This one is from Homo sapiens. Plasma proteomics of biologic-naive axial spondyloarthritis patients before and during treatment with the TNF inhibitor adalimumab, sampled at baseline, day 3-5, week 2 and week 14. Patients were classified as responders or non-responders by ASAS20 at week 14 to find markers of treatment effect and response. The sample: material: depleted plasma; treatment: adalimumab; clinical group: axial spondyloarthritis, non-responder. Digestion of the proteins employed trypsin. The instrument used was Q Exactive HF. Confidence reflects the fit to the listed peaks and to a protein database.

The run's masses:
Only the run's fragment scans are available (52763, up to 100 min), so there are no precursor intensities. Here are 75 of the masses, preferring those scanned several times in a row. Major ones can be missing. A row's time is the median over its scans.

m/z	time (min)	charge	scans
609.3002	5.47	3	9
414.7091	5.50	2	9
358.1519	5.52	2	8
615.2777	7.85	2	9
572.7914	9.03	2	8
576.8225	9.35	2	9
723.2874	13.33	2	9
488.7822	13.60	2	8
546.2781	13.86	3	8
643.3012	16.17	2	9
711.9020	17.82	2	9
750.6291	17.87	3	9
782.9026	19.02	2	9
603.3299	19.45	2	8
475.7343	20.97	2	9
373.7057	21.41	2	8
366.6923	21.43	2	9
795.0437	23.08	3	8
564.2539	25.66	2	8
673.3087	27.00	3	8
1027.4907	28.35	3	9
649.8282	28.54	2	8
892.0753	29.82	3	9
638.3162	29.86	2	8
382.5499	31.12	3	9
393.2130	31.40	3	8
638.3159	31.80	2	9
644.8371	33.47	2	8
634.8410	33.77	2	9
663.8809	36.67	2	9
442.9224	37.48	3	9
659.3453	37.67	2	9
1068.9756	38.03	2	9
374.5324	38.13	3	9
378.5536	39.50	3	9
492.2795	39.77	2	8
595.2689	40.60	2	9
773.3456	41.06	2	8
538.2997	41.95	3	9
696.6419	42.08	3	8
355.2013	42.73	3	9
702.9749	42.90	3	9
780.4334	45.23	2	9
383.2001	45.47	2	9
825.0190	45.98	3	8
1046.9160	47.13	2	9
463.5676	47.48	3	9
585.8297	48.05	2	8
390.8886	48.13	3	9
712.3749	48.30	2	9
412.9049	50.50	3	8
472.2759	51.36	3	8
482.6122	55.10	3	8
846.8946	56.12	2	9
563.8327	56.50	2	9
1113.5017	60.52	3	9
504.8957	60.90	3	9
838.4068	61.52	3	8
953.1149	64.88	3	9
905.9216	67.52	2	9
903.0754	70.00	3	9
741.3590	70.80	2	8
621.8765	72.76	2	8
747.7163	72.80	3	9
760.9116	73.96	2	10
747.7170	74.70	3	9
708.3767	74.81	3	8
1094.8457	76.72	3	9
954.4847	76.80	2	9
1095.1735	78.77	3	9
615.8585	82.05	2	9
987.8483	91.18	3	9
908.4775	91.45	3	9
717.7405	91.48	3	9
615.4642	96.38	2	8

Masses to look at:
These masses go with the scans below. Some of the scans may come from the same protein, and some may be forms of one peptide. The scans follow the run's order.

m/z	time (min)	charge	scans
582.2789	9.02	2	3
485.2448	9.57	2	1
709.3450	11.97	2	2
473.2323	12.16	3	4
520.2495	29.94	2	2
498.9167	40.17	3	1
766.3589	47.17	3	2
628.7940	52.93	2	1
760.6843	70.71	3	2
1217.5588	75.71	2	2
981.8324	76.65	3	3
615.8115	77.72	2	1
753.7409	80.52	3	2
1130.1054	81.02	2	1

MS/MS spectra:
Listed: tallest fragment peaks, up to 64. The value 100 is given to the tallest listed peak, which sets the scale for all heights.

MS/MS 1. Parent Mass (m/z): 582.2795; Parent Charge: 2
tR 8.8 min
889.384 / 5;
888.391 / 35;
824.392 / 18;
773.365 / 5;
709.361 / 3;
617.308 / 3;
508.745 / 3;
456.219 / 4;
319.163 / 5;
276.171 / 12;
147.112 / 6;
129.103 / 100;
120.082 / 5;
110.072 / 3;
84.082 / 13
Fragment assignments:
147.11  y1 +K
276.17  b2 +KF
773.37  b7
888.39  b8 +D
129.10  y1-18
84.08  K-17 immonium
110.07  H immonium
120.08  F immonium
Best match: KFHSAAMDEK
Probability: 0.85
Alternatives: none
Source protein: Outer kinetochore KNL1 complex subunit KNL1 (KNL1, Q8NG31)

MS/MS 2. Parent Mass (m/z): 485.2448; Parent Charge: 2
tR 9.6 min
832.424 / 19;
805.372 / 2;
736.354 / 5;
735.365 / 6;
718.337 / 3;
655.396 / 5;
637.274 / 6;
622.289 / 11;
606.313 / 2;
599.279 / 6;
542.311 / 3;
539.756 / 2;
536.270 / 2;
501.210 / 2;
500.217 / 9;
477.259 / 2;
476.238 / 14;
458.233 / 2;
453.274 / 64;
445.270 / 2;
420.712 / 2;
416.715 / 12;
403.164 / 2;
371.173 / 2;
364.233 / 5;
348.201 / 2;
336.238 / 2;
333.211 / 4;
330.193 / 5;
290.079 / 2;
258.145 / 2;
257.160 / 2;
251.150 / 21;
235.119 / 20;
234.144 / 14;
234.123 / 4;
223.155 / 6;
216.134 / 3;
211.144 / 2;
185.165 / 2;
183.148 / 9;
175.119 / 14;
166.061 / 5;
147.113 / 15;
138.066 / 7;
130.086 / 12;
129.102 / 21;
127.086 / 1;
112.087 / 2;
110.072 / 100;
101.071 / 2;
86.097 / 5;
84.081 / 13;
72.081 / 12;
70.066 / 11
Fragment assignments:
147.11  y1 +K
234.14  y2 +S
333.21  y3 +V
622.29  y5 +C[Carbamidomethyl]E
735.37  y6 +I
832.42  y7 +P
416.72  y7^2+
235.12  b2 +HP
348.20  b3 +I
637.27  b5 +C[Carbamidomethyl]E
736.35  b6 +V
129.10  y1-18
130.09  y1-17
216.13  y2-18
330.19  b3-18
718.34  b6-18
805.37  b7-18
476.24  parent-18^2+
183.15  int(PI-28)
211.14  int(PI)
290.08  int(C[Carbamidomethyl]E)
371.17  int(PIC[Carbamidomethyl])
403.16  int(IC[Carbamidomethyl]E)
500.22  int(PIC[Carbamidomethyl]E)
70.07  P immonium
72.08  V immonium
84.08  K-17 immonium
86.10  L/I immonium
110.07  H immonium
Best match: HPIC[Carbamidomethyl]EVSK
Probability: 0.99
Alternatives: none
Source protein: Platelet glycoprotein Ib alpha chain (GP1BA, P07359)

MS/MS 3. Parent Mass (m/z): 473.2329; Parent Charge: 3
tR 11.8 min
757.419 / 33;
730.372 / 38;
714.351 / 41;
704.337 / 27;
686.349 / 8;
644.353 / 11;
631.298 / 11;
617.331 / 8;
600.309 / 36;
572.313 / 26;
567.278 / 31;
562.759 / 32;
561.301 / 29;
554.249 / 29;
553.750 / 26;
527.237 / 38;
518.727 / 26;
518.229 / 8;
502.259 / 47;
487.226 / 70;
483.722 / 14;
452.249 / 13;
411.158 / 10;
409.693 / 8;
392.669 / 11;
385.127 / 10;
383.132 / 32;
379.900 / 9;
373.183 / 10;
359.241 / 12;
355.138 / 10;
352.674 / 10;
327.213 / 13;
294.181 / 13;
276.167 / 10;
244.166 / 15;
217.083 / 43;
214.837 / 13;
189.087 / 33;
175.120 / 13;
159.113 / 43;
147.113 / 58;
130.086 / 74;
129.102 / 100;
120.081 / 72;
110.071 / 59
Fragment assignments:
147.11  y1 +K
294.18  y2 +F
452.25  y4 +SA
567.28  y5 +N[Deamidated]
704.34  y6 +H
352.67  y6^2+
409.69  y7^2+ +N
631.30  y11^2+
373.18  b3 +RSE
487.23  b4 +N
600.31  b5 +I
714.35  b6 +N
483.72  b8^2+ +HN[Deamidated]
527.24  b9^2+ +S
562.76  b10^2+ +A
129.10  y1-18
130.09  y1-17
518.23  b9-18^2+
518.73  b9-17^2+
553.75  b10-18^2+
554.25  b10-17^2+
572.31  a5
189.09  int(SE-28)
217.08  int(SE)
110.07  H immonium
120.08  F immonium
Best match: RSENINHN[Deamidated]SAFK
Probability: 0.99
Alternatives: none
Source protein: Complement component C6 (C6, P13671)

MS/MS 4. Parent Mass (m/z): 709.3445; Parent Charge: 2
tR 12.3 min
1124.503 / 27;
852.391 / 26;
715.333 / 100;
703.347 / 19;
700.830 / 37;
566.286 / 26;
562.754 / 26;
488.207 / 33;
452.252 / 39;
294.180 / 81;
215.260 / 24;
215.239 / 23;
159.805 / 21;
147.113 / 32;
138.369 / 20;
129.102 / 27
Same neutral mass as scan 3, at another charge. A modification may sit on another residue here, which would move the fragments between the two sites. Recurring here: that scan's b10^2+, y1, y2 and y4.
Fragment assignments:
147.11  y1 +K
294.18  y2 +F
452.25  y4 +SA
566.29  y5 +N
703.35  y6 +H
488.21  b4
715.33  b6 +IN
852.39  b7 +H
1124.50  b10 +NSA
562.75  b10^2+
129.10  y1-18
700.83  parent-17^2+
Best match: RSEN[Deamidated]INHNSAFK
Probability: 0.75
Alternatives: RSENIN[Deamidated]HNSAFK, 0.20
The site of the modification is ambiguous.
Source protein: Complement component C6 (C6, P13671)

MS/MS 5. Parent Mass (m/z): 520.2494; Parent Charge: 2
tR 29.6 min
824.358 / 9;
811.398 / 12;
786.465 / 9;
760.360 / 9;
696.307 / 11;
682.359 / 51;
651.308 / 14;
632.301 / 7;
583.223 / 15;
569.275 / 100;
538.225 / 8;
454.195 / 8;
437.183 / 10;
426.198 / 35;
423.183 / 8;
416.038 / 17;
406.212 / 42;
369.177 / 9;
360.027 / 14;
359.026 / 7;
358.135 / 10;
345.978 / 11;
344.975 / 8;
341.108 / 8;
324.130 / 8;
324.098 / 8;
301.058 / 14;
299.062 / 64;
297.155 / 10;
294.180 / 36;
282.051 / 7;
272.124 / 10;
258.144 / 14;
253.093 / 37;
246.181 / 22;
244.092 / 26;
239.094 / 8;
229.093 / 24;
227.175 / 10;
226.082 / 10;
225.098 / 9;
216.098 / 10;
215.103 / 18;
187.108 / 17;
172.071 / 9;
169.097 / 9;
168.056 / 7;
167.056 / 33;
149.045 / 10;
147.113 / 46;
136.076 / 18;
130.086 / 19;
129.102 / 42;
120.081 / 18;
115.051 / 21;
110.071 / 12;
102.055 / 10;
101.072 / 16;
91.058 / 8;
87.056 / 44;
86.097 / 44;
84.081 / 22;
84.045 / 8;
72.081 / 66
Fragment assignments:
147.11  y1 +K
246.18  y2 +V
406.21  y3 +C[Carbamidomethyl]
569.28  y4 +Y
682.36  y5 +L
811.40  y6 +Q[Deamidated]
115.05  b2 +GG
229.09  b3 +N
358.14  b4 +Q[Deamidated]
129.10  y1-18
130.09  y1-17
341.11  b4-17
454.20  b5-17
87.06  a2
172.07  int(GN)
216.10  int(NQ[Deamidated]-28)
244.09  int(NQ[Deamidated])
324.10  int(YC[Carbamidomethyl])
437.18  int(LYC[Carbamidomethyl])
72.08  V immonium
84.08  K-17 immonium
86.10  L/I immonium
136.08  Y immonium
Best match: GGNQ[Deamidated]LYC[Carbamidomethyl]VK
Probability: 0.98
Alternatives: none
Source protein: Complement component C6 (C6, P13671)

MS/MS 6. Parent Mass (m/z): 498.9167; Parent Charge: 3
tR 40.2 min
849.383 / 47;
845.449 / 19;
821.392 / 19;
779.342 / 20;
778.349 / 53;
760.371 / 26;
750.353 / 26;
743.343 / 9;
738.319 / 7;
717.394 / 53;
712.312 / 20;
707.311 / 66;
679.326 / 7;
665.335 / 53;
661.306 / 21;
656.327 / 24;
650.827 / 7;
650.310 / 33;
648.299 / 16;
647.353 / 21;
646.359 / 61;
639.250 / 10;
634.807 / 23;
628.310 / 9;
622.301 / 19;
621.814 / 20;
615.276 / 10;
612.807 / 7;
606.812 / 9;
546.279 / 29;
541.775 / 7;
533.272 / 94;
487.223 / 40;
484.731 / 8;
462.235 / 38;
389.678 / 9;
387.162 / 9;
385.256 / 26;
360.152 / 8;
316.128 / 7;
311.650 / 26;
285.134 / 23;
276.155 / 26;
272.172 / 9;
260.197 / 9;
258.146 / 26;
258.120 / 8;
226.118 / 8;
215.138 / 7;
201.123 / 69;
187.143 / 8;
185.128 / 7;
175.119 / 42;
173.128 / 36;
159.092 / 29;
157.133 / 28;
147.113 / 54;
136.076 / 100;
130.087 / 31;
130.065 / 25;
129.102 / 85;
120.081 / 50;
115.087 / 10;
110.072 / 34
Fragment assignments:
147.11  y1 +K
276.16  y2 +E
462.24  y3 +W
533.27  y4 +A
646.36  y5 +L
717.39  y6 +A
845.45  y8 +GA
612.81  y11^2+ +SEY
487.22  b5
707.31  b7 +YG
778.35  b8 +A
389.68  b8^2+
849.38  b9 +A
129.10  y1-18
130.09  y1-17
258.15  y2-18
750.35  a8
821.39  a9
157.13  int(AL-28)
185.13  int(AL)
316.13  int(WE)
136.08  Y immonium
159.09  W immonium
Best match: GGRSEYGAALAWEK
Probability: 0.99
Alternatives: none
Source protein: Complement component C6 (C6, P13671)

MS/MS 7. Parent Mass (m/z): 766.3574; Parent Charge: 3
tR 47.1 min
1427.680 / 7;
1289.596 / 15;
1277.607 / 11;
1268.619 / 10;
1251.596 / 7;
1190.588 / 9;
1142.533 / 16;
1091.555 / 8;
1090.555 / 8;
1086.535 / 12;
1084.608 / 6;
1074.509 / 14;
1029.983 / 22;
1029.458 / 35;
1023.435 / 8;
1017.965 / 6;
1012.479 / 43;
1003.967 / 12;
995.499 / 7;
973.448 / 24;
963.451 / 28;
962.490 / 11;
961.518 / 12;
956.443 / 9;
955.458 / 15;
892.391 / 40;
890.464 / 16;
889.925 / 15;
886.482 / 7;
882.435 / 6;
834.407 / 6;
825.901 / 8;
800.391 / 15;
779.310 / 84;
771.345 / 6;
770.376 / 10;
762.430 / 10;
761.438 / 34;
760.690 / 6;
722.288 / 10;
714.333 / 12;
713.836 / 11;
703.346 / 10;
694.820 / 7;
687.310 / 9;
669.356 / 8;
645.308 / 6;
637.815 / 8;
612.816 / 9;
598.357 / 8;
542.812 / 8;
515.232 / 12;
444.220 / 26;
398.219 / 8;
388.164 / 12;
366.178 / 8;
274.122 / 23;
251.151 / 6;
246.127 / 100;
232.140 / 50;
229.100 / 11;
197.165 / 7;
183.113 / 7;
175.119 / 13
Fragment assignments:
175.12  y1 +R
232.14  y2 +G
722.29  y6
779.31  y7 +G
892.39  y8 +I
1029.46  y9 +H
515.23  y9^2+
1142.53  y10 +L
1289.60  y11 +F
645.31  y11^2+
713.84  y12^2+ +H
770.38  y13^2+ +L
834.41  y14^2+ +Q
955.46  y16^2+ +NQ
1012.48  y17^2+ +N
274.12  b2 +C[Carbamidomethyl]L
388.16  b3 +N
1268.62  b10
703.35  b11^2+ +H
825.90  y14-17^2+
889.93  y15-17^2+
1003.97  y17-17^2+
1251.60  b10-17
246.13  a2
760.69  parent-17^3+
251.15  int(LH)
398.22  int(LHF)
714.33  y12^2+ 13C
Best match: C[Carbamidomethyl]LNNQQLHFLHIGSC[Carbamidomethyl]QDGR
Probability: 0.99
Alternatives: none
Source protein: Complement component C6 (C6, P13671)

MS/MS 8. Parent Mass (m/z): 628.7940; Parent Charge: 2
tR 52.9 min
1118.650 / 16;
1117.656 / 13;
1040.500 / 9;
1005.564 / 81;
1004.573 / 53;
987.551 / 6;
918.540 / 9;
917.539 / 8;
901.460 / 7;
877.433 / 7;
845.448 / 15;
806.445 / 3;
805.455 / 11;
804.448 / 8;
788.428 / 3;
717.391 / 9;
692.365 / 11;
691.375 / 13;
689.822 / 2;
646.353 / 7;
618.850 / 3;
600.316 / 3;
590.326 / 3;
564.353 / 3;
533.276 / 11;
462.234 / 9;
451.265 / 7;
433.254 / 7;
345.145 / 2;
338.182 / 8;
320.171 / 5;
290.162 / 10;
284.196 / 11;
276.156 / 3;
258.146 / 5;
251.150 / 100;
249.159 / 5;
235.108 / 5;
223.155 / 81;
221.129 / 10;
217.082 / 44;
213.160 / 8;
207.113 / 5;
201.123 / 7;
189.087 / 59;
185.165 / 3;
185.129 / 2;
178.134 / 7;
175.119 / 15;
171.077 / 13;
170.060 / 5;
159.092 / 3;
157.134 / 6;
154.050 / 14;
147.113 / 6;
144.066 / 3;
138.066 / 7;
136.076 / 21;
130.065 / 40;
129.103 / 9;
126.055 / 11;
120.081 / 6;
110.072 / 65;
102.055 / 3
Fragment assignments: no assignments
Best match: no confident match

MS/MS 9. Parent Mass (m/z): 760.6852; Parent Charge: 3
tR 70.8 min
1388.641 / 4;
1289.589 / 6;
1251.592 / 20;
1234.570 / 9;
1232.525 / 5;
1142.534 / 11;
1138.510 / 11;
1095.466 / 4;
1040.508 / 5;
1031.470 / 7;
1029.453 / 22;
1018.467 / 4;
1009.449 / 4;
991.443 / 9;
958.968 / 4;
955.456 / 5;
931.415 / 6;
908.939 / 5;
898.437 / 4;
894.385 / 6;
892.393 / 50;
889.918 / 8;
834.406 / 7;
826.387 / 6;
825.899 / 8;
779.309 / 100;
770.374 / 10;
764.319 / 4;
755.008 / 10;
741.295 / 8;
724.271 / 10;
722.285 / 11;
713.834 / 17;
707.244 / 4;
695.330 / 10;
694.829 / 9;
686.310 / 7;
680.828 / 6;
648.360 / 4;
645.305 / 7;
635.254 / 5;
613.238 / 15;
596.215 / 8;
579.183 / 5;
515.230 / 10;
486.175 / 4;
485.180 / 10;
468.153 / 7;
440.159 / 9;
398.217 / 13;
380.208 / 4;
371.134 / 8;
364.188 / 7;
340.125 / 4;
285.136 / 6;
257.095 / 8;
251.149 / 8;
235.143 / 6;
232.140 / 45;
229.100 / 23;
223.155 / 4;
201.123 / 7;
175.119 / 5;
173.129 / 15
Compared with scan 7, this peptide measures about 17.02 Da lighter. Recurring here: scan 7's y9, y9^2+, y10, y11^2+, y12^2+, y13^2+, y14^2+ and y16^2+. Shifted by that mass, divided by the ion's charge: that scan's b10 to 1251.59, b11^2+ to 694.83.
Fragment assignments:
175.12  y1 +R
232.14  y2 +G
635.25  y5 +C[Carbamidomethyl]QD
722.29  y6 +S
779.31  y7 +G
892.39  y8 +I
1029.45  y9 +H
515.23  y9^2+
1142.53  y10 +L
645.31  y11^2+ +F
713.83  y12^2+ +H
770.37  y13^2+ +L
834.41  y14^2+ +Q
898.44  y15^2+ +Q
955.46  y16^2+ +N
257.10  b2 +C[Pyro-carbamidomethyl]L
371.13  b3 +N
485.18  b4 +N
613.24  b5 +Q
741.30  b6 +Q
991.44  b8 +LH
1138.51  b9 +F
1251.59  b10 +L
1388.64  b11 +H
694.83  b11^2+
825.90  y14-17^2+
889.92  y15-17^2+
468.15  b4-17
596.22  b5-17
724.27  b6-17
1234.57  b10-17
686.31  b11-17^2+
229.10  a2
755.01  parent-17^3+
223.16  int(LH-28)
251.15  int(LH)
285.14  int(HF)
398.22  int(LHF)
695.33  b11^2+ 13C
Best match: C[Pyro-carbamidomethyl]LNNQQLHFLHIGSC[Carbamidomethyl]QDGR
Probability: 0.75
Alternatives: none
Source protein: Complement component C6 (C6, P13671), if the peptide is right

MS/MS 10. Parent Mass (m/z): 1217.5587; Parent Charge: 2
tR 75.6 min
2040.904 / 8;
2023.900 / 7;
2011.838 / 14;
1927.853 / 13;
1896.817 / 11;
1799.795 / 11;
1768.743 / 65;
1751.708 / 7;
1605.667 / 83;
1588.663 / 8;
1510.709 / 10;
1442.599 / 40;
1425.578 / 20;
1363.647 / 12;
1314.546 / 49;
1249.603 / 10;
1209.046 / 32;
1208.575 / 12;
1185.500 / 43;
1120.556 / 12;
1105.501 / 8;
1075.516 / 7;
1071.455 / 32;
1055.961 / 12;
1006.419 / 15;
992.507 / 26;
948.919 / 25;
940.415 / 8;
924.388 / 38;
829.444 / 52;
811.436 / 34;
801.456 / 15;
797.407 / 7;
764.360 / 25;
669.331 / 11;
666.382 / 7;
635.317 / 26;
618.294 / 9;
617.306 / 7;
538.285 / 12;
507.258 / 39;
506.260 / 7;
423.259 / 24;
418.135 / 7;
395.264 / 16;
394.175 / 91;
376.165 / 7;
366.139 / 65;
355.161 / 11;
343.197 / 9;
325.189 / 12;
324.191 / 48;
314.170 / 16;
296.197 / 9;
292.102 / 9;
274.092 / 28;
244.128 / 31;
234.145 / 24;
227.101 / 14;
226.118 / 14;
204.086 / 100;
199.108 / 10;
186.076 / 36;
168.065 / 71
Fragment assignments:
234.15  y2 +SK
394.18  y3 +C[Carbamidomethyl]
507.26  y4 +I
635.32  y5 +Q
764.36  y6 +E
924.39  y7 +C[Carbamidomethyl]
1071.46  y8 +F
1185.50  y9 +N
1314.55  y10 +E
1442.60  y11 +Q
1605.67  y12 +Y
1768.74  y13 +Y
1896.82  y14 +K
948.92  y14^2+
2011.84  y15 +D
1006.42  y15^2+
1055.96  y16^2+ +V
1105.50  y17^2+ +V
324.19  b3 +[Gln->pyro-Glu]-QIV
423.26  b4 +V
538.29  b5 +D
666.38  b6 +K
829.44  b7 +Y
992.51  b8 +Y
1120.56  b9 +Q
1249.60  b10 +E
1363.65  b11 +N
1510.71  b12 +F
1799.80  b14 +C[Carbamidomethyl]E
1927.85  b15 +Q
376.17  y3-18
617.31  y5-18
618.29  y5-17
1425.58  y11-17
1751.71  y13-17
811.44  b7-18
2023.90  b16-17
296.20  a3
395.26  a4
1209.05  parent-17^2+
244.13  int(DK)
314.17  int(VVD)
343.20  int(VDK)
418.14  int(C[Carbamidomethyl]EQ)
506.26  int(VDKY)
Best match: [Gln->pyro-Glu]-QIVVDKYYQENFC[Carbamidomethyl]EQIC[Carbamidomethyl]SK
Probability: 0.99
Alternatives: none
Source protein: Complement component C6 (C6, P13671)

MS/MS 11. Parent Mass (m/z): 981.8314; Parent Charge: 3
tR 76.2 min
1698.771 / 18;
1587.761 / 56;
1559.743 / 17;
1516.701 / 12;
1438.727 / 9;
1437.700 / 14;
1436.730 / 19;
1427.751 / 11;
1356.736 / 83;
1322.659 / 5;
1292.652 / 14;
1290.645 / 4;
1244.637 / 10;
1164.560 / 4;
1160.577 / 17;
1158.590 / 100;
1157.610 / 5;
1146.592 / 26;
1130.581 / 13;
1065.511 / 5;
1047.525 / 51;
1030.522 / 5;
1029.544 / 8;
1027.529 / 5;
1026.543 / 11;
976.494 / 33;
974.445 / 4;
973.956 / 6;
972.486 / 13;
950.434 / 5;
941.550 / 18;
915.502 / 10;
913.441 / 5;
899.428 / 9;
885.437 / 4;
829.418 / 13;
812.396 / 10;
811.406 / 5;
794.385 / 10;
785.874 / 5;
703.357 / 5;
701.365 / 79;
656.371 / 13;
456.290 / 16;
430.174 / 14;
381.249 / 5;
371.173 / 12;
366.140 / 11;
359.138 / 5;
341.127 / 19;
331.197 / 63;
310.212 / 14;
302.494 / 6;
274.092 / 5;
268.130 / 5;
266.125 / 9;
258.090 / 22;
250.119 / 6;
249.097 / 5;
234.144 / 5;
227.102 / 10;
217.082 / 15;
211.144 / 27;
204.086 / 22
Fragment assignments:
234.14  y2 +SK
331.20  y3 +P
701.37  y6 +PC[Carbamidomethyl]I
829.42  y7 +Q
976.49  y8 +F
1047.53  y9 +A
1146.59  y10 +V
1356.74  y12 +PL
1427.75  y13 +A
1322.66  y24^2+
456.29  b4
915.50  b8
1029.54  b10 +GG
1158.59  b11 +Q[Deamidated]
1516.70  b14 +PC[Carbamidomethyl]T
1587.76  b15 +A
794.39  b15^2+
811.41  y7-18
812.40  y7-17
1030.52  y9-17
785.87  b15-17^2+
211.14  int(PL)
227.10  int(Q[Deamidated]P)
258.09  int(PC[Carbamidomethyl])
310.21  int(PLV)
341.13  int(PC[Carbamidomethyl]T-18)
359.14  int(PC[Carbamidomethyl]T)
371.17  int(PC[Carbamidomethyl]I)
381.25  int(APLV)
430.17  int(PC[Carbamidomethyl]TA)
656.37  int(PLVAFQ)
Best match: SVLRPSQFGGQ[Deamidated]PC[Carbamidomethyl]TAPLVAFQPC[Carbamidomethyl]IPSK
Probability: 0.95
Alternatives: none
Source protein: Complement component C6 (C6, P13671)

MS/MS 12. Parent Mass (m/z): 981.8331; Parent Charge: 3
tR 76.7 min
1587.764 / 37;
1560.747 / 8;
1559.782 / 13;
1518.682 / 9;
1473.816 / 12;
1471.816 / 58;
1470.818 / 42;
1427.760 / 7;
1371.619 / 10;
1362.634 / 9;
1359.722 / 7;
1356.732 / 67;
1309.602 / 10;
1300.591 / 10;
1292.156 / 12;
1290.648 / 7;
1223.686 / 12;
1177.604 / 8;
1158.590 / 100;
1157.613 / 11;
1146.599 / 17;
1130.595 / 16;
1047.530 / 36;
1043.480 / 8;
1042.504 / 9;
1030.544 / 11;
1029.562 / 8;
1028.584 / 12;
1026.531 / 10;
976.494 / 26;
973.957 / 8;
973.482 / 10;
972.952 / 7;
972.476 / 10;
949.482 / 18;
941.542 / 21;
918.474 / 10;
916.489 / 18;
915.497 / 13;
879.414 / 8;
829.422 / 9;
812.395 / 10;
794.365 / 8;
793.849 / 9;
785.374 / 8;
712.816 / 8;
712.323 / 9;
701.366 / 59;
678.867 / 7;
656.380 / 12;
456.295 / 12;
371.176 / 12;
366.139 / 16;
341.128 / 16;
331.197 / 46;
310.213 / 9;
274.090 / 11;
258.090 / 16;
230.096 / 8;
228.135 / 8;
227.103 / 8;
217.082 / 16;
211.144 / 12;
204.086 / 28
Fragment assignments:
331.20  y3 +PSK
701.37  y6 +PC[Carbamidomethyl]I
829.42  y7 +Q
976.49  y8 +F
1047.53  y9 +A
1146.60  y10 +V
1356.73  y12 +PL
678.87  y12^2+
1427.76  y13 +A
456.30  b4
916.49  b8
1030.54  b10 +GG
1158.59  b11 +Q
1587.76  b15
812.40  y7-17
785.37  b15-18^2+
1130.60  a11
211.14  int(PL)
217.08  int(SQ[Deamidated])
230.10  int(PC[Carbamidomethyl]-28)
258.09  int(PC[Carbamidomethyl])
310.21  int(PLV)
371.18  int(PC[Carbamidomethyl]I)
656.38  int(PLVAFQ)
Best match: SVLRPSQ[Deamidated]FGGQPC[Carbamidomethyl]TAPLVAFQPC[Carbamidomethyl]IPSK
Probability: 0.30
Alternatives: SVLRPSQFGGQ[Deamidated]PC[Carbamidomethyl]TAPLVAFQPC[Carbamidomethyl]IPSK, 0.10
The site of the modification is ambiguous.
Source protein: Complement component C6 (C6, P13671), if the peptide is right

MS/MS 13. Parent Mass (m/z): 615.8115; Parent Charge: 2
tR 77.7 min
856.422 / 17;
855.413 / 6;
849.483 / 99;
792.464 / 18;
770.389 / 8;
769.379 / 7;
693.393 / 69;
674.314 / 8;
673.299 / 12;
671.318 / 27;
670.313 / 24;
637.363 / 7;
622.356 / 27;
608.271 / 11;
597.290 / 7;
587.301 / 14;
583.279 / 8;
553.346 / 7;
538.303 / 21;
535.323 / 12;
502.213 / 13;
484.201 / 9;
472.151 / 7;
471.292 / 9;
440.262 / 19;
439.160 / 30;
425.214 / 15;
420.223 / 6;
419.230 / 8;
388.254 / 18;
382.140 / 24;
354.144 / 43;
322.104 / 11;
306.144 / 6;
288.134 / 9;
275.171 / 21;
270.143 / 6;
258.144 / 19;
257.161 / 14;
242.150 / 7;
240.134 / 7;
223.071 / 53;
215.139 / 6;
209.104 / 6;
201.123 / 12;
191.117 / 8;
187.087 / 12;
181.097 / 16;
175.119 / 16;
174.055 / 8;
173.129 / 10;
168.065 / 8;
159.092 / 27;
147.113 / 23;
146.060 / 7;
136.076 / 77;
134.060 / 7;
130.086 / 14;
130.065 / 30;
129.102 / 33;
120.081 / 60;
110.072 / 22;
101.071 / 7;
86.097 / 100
Fragment assignments:
147.11  y1 +K
275.17  y2 +Q
388.25  y3 +L
535.32  y4 +F
622.36  y5 +S
693.39  y6 +A
792.46  y7 +V
849.48  y8 +G
382.14  b2 +YW[Dioxidation]
439.16  b3 +G
129.10  y1-18
130.09  y1-17
257.16  y2-18
258.14  y2-17
354.14  a2
242.15  int(LQ)
288.13  int(ASF-18)
306.14  int(ASF)
419.23  int(ASFL)
86.10  L/I immonium
101.07  Q immonium
120.08  F immonium
136.08  Y immonium
159.09  W immonium
Best match: YW[Dioxidation]GVASFLQK
Probability: 0.90
Alternatives: none
Source protein: Retinol-binding protein 4 (RBP4, P02753)

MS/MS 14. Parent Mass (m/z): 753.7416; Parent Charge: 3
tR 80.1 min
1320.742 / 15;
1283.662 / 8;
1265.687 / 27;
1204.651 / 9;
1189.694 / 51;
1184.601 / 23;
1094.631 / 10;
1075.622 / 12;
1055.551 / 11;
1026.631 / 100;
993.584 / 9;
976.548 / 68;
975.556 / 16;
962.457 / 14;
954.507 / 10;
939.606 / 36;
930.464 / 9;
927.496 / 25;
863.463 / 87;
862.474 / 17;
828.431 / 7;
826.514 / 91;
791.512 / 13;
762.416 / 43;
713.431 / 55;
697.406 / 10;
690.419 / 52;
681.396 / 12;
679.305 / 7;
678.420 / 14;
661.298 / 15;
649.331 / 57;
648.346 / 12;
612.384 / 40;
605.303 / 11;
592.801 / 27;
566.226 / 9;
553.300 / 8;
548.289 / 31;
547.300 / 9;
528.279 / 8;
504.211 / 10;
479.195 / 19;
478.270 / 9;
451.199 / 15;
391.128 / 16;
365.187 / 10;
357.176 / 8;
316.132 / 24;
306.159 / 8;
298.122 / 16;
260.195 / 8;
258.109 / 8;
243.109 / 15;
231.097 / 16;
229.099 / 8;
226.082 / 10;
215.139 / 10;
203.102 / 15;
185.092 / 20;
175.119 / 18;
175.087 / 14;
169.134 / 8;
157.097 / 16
Fragment assignments:
175.12  y1 +R
548.29  y4 +PFQ[Deamidated]
649.33  y5 +T
762.42  y6 +I
863.46  y7 +T
976.55  y8 +L
1075.62  y9 +V
1204.65  y10 +E
231.10  b2 +TE
391.13  b3 +C[Carbamidomethyl]
504.21  b4 +I
365.19  b6^2+ +KP
828.43  b7 +V
927.50  b8 +V
1055.55  b9 +Q
528.28  b9^2+
1184.60  b10 +E
592.80  b10^2+
1283.66  b11 +V
203.10  a2
357.18  int(VQE)
553.30  int(PVVQE)
Best match: TEC[Carbamidomethyl]IKPVVQEVLTITPFQ[Deamidated]R
Probability: 0.95
Alternatives: none
Source protein: Complement component C6 (C6, P13671)

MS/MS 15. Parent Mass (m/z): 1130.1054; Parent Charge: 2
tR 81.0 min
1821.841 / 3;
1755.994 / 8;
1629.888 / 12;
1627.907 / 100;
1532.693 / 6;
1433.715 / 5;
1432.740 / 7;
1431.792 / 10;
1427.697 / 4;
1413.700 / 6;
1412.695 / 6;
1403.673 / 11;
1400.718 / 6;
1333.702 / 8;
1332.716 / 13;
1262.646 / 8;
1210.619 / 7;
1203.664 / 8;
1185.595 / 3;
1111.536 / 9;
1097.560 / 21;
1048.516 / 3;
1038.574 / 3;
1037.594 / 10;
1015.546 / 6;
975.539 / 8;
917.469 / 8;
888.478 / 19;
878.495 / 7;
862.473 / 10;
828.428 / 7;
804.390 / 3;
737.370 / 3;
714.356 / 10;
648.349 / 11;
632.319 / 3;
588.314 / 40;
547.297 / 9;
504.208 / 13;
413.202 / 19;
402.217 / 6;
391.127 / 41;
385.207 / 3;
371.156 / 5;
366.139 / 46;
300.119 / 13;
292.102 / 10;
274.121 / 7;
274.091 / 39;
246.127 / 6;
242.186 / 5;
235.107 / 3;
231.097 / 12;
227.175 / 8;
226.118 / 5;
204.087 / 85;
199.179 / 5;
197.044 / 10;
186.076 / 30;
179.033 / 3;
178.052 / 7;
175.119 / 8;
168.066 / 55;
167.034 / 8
The same neutral mass as scan 14, in a different charge state. A modification may sit on another residue here, which would move the fragments between the two sites. The peaks in common include scan 14's b2, b3, b4, b7 and y1.
Fragment assignments:
175.12  y1 +R
547.30  y4 +PFQ
648.35  y5 +T
862.47  y7 +TI
1203.66  y10 +EVL
1332.72  y11 +Q[Deamidated]
1431.79  y12 +V
1627.91  y14 +PV
1755.99  y15 +K
878.50  y15^2+
231.10  b2 +TE
391.13  b3 +C[Carbamidomethyl]
504.21  b4 +I
632.32  b5 +K
828.43  b7 +PV
1185.60  b10 +VQ[Deamidated]E
402.22  int(C[Carbamidomethyl]IK)
Best match: TEC[Carbamidomethyl]IKPVVQ[Deamidated]EVLTITPFQR
Probability: 0.99
Alternatives: none
Source protein: Complement component C6 (C6, P13671)

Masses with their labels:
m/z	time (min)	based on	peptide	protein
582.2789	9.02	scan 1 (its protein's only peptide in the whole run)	KFHSAAMDEK	KNL1 (rests on one peptide)
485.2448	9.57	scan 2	HPIC[Carbamidomethyl]EVSK	GP1BA
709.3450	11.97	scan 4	RSEN[Deamidated]INHNSAFK (site uncertain)	C6
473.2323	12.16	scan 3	RSENINHN[Deamidated]SAFK	C6
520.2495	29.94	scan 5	GGNQ[Deamidated]LYC[Carbamidomethyl]VK	C6
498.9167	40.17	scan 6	GGRSEYGAALAWEK	C6
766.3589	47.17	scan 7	C[Carbamidomethyl]LNNQQLHFLHIGSC[Carbamidomethyl]QDGR	C6
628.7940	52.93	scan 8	unknown	-
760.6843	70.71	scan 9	C[Pyro-carbamidomethyl]LNNQQLHFLHIGSC[Carbamidomethyl]QDGR (uncertain)	C6, if the peptide is right
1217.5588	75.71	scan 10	[Gln->pyro-Glu]-QIVVDKYYQENFC[Carbamidomethyl]EQIC[Carbamidomethyl]SK	C6
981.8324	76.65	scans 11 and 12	SVLRPSQFGGQ[Deamidated]PC[Carbamidomethyl]TAPLVAFQPC[Carbamidomethyl]IPSK	C6
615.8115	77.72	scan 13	YW[Dioxidation]GVASFLQK	RBP4
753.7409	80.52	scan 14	TEC[Carbamidomethyl]IKPVVQEVLTITPFQ[Deamidated]R	C6
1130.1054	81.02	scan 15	TEC[Carbamidomethyl]IKPVVQ[Deamidated]EVLTITPFQR	C6

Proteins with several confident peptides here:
- Scans 3, 4, 5, 6, 7, 10, 11, 14 and 15: 7 peptides of Complement component C6 (C6, P13671). These scans cover residues 49-67, 105-131, 289-300, 446-459, 702-720, 823-841 and 891-899 of its 934 residues. Scans 9 and 12 may belong here too.